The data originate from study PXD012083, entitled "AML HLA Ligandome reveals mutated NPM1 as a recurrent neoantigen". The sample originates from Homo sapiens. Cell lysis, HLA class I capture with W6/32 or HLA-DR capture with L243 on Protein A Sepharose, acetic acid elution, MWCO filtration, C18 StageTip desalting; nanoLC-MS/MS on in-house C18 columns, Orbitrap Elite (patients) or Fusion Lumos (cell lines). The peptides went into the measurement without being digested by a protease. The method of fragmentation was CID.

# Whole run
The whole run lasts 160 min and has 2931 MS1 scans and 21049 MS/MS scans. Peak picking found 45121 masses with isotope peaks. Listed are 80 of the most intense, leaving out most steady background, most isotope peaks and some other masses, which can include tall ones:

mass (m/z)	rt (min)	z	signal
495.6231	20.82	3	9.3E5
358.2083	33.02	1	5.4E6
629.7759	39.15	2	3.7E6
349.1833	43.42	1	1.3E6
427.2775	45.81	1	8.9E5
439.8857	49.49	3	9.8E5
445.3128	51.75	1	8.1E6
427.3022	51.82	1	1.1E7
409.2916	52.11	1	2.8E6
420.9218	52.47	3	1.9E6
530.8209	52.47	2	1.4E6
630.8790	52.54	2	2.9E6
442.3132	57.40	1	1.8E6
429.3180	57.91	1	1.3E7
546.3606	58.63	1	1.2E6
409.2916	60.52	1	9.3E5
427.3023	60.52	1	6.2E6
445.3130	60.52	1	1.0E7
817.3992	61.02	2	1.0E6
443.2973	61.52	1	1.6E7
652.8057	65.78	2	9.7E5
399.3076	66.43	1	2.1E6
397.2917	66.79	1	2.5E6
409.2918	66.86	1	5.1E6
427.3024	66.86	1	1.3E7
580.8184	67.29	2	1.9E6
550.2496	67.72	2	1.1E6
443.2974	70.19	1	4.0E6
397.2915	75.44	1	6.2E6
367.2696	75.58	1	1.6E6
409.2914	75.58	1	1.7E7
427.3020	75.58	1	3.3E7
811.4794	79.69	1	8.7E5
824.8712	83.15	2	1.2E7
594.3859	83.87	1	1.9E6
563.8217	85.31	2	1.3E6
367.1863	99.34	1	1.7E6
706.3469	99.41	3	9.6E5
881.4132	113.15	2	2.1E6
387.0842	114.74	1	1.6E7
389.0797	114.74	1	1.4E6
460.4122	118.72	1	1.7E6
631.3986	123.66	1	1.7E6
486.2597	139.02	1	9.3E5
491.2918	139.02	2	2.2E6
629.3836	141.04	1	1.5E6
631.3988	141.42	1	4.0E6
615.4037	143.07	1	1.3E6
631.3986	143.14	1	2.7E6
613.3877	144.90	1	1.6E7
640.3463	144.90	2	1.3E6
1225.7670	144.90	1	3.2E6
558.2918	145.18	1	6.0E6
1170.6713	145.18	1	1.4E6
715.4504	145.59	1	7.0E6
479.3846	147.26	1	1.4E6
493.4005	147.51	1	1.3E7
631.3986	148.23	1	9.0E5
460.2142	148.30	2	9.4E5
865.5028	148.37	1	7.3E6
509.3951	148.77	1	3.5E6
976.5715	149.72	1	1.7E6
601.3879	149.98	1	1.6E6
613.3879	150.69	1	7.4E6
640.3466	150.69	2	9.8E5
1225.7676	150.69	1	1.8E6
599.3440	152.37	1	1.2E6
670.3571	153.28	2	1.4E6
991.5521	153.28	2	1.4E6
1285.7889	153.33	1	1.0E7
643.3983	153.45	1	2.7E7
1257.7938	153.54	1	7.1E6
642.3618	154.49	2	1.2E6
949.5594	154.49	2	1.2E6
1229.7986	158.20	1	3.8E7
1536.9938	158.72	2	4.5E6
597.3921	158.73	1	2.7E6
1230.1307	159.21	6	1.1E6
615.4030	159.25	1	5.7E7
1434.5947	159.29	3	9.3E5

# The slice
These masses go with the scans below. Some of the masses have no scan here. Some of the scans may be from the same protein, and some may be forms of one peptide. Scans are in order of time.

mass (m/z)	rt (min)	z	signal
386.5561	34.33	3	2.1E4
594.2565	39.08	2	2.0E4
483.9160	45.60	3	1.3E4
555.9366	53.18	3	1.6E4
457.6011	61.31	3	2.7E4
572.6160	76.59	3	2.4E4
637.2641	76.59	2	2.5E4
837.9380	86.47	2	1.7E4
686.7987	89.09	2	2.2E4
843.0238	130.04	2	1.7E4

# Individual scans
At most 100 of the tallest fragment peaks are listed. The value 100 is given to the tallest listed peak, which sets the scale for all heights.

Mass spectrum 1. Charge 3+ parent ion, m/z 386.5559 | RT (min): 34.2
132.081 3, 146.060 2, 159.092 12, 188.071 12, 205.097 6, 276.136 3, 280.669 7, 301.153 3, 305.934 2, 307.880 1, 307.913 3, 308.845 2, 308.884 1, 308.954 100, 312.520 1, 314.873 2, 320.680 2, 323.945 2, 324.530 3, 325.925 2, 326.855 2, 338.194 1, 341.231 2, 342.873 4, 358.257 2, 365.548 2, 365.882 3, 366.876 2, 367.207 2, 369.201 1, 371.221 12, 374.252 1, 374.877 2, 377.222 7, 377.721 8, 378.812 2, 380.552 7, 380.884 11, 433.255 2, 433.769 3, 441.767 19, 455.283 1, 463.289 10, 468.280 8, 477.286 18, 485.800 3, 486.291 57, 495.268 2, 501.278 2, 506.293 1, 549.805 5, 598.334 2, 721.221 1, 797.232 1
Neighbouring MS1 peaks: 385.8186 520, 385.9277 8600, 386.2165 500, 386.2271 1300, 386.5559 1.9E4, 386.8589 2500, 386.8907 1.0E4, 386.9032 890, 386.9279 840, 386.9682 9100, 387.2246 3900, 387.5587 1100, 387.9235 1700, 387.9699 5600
Call: RLAQERKAW
Match confidence: 99%
Close rivals: none
Protein: SUMO-conjugating enzyme UBC9 (UBE2I, P63279)
What each peak is:
Imm-W 159.092
y(1) 205.097
y(2) 276.136
y(4)++ 280.669
b(3) 341.231
b(6)-NH3++ 369.201
b(6)++ 377.721
precursor-H2O+++ 380.552
precursor-NH3+++ 380.884
b(7)-NH3++ 433.255
b(7)++ 441.767
b(8)-H2O++ 468.280
b(8)++ 477.286
y(8)++ 501.278
b(5) 598.334

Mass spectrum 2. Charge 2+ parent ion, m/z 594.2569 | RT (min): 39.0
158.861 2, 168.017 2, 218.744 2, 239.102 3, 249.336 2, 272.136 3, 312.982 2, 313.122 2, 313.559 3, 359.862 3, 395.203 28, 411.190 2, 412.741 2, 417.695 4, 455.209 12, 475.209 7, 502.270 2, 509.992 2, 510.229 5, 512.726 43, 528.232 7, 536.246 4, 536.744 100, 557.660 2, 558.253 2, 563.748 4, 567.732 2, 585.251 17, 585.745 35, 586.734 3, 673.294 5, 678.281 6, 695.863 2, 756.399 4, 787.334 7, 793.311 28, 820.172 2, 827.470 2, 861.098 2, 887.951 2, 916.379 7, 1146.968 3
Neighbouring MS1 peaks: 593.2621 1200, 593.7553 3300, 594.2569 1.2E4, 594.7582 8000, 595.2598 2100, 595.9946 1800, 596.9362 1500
Call: DRENYDRGY
Match confidence: 99%
Close rivals: none
Protein: Probable ATP-dependent RNA helicase DDX5 (DDX5, P17844)
What each peak is:
y(2) 239.102
b(2) 272.136
y(3) 395.203
b(7)++ 475.209
y(4) 510.229
y(8)-NH3++ 528.232
y(8)++ 536.744
precursor-H2O++ 585.251
precursor-NH3++ 585.745
y(5) 673.294
b(5) 678.281
y(6) 787.334
b(6) 793.311
y(7) 916.379

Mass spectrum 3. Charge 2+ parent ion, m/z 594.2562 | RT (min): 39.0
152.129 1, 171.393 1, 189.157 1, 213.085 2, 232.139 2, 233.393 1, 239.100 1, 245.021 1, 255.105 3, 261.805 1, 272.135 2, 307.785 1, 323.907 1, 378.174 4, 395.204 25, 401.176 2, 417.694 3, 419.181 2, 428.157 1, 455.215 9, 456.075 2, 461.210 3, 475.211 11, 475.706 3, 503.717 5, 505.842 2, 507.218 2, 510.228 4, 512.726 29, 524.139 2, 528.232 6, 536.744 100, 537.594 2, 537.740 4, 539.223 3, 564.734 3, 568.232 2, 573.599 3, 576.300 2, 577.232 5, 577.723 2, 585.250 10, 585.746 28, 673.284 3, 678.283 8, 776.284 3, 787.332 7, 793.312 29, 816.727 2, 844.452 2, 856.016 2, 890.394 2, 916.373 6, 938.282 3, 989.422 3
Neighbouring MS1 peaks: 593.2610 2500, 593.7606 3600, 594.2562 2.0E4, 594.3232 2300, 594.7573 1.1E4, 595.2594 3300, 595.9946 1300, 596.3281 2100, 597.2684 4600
Same precursor as scan 2 and at about the same time. Recurring here: scan 2's b(7)++, y(2), y(3), y(4), y(5), y(6), y(7) and y(8)++.
Call: DRENYDRGY
Match confidence: 99%
Close rivals: none
Protein: Probable ATP-dependent RNA helicase DDX5 (DDX5, P17844)
What each peak is:
y(2) 239.100
b(2)-NH3 255.105
b(2) 272.135
y(3)-NH3 378.174
y(3) 395.204
b(3) 401.176
b(7)++ 475.211
b(8)++ 503.717
y(4) 510.228
y(8)-NH3++ 528.232
y(8)++ 536.744
precursor-H2O++ 585.250
precursor-NH3++ 585.746
y(5) 673.284
b(5) 678.283
b(6)-NH3 776.284
y(6) 787.332
b(6) 793.312
y(7) 916.373
b(8)-NH3 989.422

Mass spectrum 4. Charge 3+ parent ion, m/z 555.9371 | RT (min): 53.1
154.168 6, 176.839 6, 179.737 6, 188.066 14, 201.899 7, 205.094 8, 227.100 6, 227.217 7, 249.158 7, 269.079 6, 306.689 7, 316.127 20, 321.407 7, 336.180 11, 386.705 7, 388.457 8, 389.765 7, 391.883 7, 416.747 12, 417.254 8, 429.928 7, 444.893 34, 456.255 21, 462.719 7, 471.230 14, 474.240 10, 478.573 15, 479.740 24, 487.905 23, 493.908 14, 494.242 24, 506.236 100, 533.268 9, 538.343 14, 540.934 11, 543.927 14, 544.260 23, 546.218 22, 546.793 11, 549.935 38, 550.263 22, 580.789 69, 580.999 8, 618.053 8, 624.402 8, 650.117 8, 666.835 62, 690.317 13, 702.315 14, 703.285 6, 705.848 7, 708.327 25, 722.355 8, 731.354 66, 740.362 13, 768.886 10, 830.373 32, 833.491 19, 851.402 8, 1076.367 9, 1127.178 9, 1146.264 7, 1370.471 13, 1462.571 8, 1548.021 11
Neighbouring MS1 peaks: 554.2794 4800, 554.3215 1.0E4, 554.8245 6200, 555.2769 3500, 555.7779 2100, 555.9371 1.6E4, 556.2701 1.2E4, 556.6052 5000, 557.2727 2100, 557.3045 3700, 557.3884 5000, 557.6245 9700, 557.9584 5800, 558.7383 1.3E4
Call: RAYDTTKQRPDEW
Match confidence: 99%
Close rivals: none
Protein: Phospholipid-transporting ATPase IA (ATP8A1, Q9Y2Q0)
What each peak is:
y(1) 205.094
y(2)-H2O 316.127
y(7)-NH3++ 471.230
b(8)-NH3++ 474.240
y(7)++ 479.740
b(4) 506.236
y(4) 546.218
precursor-H2O+++ 549.935
precursor-NH3+++ 550.263
y(9)++ 580.789
b(11)++ 666.835
b(6)-H2O 690.317
y(5) 702.315
b(6) 708.327
b(12)-H2O++ 722.355
b(12)++ 731.354
y(6) 830.373

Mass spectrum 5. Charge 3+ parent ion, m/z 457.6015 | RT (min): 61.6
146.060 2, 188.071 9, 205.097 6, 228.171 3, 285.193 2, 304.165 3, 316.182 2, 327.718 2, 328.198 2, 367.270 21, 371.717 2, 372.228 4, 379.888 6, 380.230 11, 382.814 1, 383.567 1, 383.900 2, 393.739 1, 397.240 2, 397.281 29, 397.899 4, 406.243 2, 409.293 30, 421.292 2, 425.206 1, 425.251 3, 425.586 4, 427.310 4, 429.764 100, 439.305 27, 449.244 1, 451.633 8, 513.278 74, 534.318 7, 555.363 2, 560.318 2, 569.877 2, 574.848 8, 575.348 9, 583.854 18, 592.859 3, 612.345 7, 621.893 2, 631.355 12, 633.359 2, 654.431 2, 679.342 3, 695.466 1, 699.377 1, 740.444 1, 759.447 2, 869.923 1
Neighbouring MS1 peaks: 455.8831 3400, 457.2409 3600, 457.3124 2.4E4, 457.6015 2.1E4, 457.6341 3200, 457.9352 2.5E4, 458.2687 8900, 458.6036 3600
Call: RLQDVKAQKVW
Match confidence: 99%
Close rivals: none
Protein: Trem-like transcript 1 protein (TREML1, Q86YW5)
What each peak is:
y(1) 205.097
int(VK) 228.171
y(2) 304.165
y(5)++ 316.182
int(KAQ) 328.198
y(6)-NH3++ 371.717
y(6)++ 380.230
b(7)-H2O++ 397.240
b(7)++ 406.243
y(7)++ 429.764
b(4) 513.278
b(9)++ 534.318
y(4) 560.318
b(10)-H2O++ 574.848
b(10)-NH3++ 575.348
b(10)++ 583.854
b(5) 612.345
y(5) 631.355
b(6) 740.444
y(6) 759.447

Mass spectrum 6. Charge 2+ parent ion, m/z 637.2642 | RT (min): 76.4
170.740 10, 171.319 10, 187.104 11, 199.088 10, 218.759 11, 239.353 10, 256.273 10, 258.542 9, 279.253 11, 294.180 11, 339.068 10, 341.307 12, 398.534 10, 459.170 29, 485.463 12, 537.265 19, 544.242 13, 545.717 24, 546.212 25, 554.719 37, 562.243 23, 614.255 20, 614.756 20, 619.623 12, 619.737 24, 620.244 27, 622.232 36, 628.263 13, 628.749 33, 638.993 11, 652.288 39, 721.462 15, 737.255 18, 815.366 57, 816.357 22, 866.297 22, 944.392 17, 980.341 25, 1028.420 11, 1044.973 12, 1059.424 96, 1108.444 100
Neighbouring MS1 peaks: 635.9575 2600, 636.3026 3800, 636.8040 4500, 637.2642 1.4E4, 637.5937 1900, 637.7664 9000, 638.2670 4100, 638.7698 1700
Call: DVDEYDENKF
Match confidence: 99%
Close rivals: none
Protein: Actin-related protein 2/3 complex subunit 5 (ARPC5, O15511)
What each peak is:
a(2) 187.104
y(2) 294.180
b(4) 459.170
y(4) 537.265
b(9)-H2O++ 545.717
b(9)-NH3++ 546.212
b(9)++ 554.719
b(5) 622.232
precursor-H2O++ 628.263
precursor-NH3++ 628.749
y(5) 652.288
b(6) 737.255
y(6) 815.366
b(7) 866.297
y(7) 944.392
b(8) 980.341
y(8) 1059.424
b(9) 1108.444

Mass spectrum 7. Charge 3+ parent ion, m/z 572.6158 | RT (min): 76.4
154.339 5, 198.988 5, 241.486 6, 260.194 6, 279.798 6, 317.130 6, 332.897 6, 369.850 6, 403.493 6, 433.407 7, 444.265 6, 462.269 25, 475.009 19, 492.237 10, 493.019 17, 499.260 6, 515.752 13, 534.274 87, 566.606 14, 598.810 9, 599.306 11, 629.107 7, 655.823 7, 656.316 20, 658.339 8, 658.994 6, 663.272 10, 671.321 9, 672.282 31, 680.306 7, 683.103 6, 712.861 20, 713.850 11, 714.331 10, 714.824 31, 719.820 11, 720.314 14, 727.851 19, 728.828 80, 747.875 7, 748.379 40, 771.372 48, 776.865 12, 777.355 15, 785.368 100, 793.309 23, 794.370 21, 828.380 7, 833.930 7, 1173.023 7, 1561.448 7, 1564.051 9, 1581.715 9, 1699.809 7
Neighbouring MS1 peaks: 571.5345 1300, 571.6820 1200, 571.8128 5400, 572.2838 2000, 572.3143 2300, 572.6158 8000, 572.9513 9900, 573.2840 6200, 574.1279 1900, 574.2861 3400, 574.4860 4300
Call: DRENYDRGYSSLLK
Match confidence: 90%
Close rivals: none
Protein: Probable ATP-dependent RNA helicase DDX5 (DDX5, P17844)
What each peak is:
y(2) 260.194
y(8)++ 462.269
y(13)+++ 534.274
precursor-H2O+++ 566.606
y(11)++ 658.339
b(11)-H2O++ 663.272
b(11)++ 672.282
y(12)-H2O++ 713.850
b(12)-H2O++ 719.820
b(12)-NH3++ 720.314
b(12)++ 728.828
b(13)-NH3++ 776.865
b(13)++ 785.368
b(6) 793.309

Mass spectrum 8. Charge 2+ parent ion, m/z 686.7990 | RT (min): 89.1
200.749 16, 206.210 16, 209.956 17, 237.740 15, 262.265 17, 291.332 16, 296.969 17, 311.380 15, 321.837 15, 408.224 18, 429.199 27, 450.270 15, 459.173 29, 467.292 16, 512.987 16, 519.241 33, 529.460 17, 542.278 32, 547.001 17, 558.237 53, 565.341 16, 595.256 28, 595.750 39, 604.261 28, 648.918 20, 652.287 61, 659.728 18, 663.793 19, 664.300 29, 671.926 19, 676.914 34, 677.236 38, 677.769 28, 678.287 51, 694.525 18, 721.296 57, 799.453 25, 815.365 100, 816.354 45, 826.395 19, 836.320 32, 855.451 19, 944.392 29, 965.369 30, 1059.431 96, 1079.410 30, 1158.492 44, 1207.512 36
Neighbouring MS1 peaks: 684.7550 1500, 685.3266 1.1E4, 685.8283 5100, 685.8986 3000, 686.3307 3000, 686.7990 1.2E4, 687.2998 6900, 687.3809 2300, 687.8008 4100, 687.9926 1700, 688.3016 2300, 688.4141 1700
Against scan 6, the neutral mass is about 99.07 Da heavier. Recurring here: scan 6's y(5), y(6), y(7) and y(8). Shifted by that mass: scan 6's b(4) to 558.237 (b(5) here), b(5) to 721.296 (b(6) here), b(6) to 836.320 (b(7) here), b(7) to 965.369 (b(8) here), b(8) to 1079.410 (b(9) here).
Call: VDVDEYDENKF
Match confidence: 99%
Close rivals: none
Protein: Actin-related protein 2/3 complex subunit 5 (ARPC5, O15511)
What each peak is:
y(3) 408.224
b(4) 429.199
int(DVDE) 459.173
b(5) 558.237
b(10)-H2O++ 595.256
b(10)-NH3++ 595.750
b(10)++ 604.261
y(5) 652.287
precursor-NH3++ 678.287
b(6) 721.296
y(6) 815.365
b(7) 836.320
y(7) 944.392
b(8) 965.369
y(8) 1059.431
b(9) 1079.410
y(9) 1158.492
b(10) 1207.512

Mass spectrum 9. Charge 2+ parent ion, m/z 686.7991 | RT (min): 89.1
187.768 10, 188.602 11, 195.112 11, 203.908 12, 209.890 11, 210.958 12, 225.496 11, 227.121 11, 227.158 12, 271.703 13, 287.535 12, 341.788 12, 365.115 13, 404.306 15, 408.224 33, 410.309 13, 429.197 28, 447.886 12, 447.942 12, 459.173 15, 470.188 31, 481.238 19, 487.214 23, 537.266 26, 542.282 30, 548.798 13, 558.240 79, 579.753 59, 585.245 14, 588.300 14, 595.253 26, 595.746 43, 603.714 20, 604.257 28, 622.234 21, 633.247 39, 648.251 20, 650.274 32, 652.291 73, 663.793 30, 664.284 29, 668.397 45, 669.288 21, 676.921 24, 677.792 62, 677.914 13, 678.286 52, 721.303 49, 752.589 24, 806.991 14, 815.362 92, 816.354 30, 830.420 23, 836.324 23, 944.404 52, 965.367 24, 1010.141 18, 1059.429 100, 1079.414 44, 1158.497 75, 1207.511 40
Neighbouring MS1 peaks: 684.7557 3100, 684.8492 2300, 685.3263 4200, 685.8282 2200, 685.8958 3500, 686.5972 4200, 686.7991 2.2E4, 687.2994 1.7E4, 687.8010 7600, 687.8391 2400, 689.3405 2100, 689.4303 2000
Same precursor as scan 8 and at about the same time. Shared peaks include scan 8's b(10), b(10)++, y(3), y(5), y(6), y(7), y(8) and y(9).
Call: VDVDEYDENKF
Match confidence: 99%
Close rivals: none
Protein: Actin-related protein 2/3 complex subunit 5 (ARPC5, O15511)
What each peak is:
y(3) 408.224
b(4) 429.197
int(DVDE) 459.173
int(DENK) 487.214
y(4) 537.266
b(5) 558.240
y(9)++ 579.753
b(10)-H2O++ 595.253
b(10)-NH3++ 595.746
b(10)++ 604.257
y(5) 652.291
precursor-H2O++ 677.792
precursor-NH3++ 678.286
b(6) 721.303
y(6) 815.362
b(7) 836.324
y(7) 944.404
b(8) 965.367
y(8) 1059.429
b(9) 1079.414
y(9) 1158.497
b(10) 1207.511

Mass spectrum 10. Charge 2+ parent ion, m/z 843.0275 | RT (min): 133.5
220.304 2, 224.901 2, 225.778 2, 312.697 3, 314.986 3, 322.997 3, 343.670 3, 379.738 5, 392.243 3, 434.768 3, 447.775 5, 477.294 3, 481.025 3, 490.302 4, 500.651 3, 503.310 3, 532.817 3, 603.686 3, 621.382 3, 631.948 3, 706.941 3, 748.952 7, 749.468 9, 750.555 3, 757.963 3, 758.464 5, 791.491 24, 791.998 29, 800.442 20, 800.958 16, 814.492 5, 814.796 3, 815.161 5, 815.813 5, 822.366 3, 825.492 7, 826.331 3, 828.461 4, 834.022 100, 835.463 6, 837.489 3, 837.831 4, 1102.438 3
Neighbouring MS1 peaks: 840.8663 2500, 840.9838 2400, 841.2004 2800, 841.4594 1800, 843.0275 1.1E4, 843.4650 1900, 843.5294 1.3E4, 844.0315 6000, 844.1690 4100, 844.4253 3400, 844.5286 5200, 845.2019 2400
Call: no peptide assigned

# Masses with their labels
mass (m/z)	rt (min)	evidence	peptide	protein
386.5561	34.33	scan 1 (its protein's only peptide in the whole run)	RLAQERKAW	UBE2I (rests on one peptide)
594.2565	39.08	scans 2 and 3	DRENYDRGY	DDX5
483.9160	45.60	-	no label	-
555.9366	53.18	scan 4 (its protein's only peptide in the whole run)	RAYDTTKQRPDEW	ATP8A1 (rests on one peptide)
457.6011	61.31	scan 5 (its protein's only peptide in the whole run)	RLQDVKAQKVW	TREML1 (rests on one peptide)
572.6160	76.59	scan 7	DRENYDRGYSSLLK	DDX5
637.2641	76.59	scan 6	DVDEYDENKF	ARPC5
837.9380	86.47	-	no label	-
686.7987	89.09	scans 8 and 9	VDVDEYDENKF	ARPC5
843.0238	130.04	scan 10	no label	-

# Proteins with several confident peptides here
- Scans 2, 3 and 7: 2 peptides of Probable ATP-dependent RNA helicase DDX5 (DDX5, P17844). These scans cover residues 510-523 of its 614 residues.
- Scans 6, 8 and 9: 2 peptides of Actin-related protein 2/3 complex subunit 5 (ARPC5, O15511). These scans cover residues 14-24 of its 151 residues.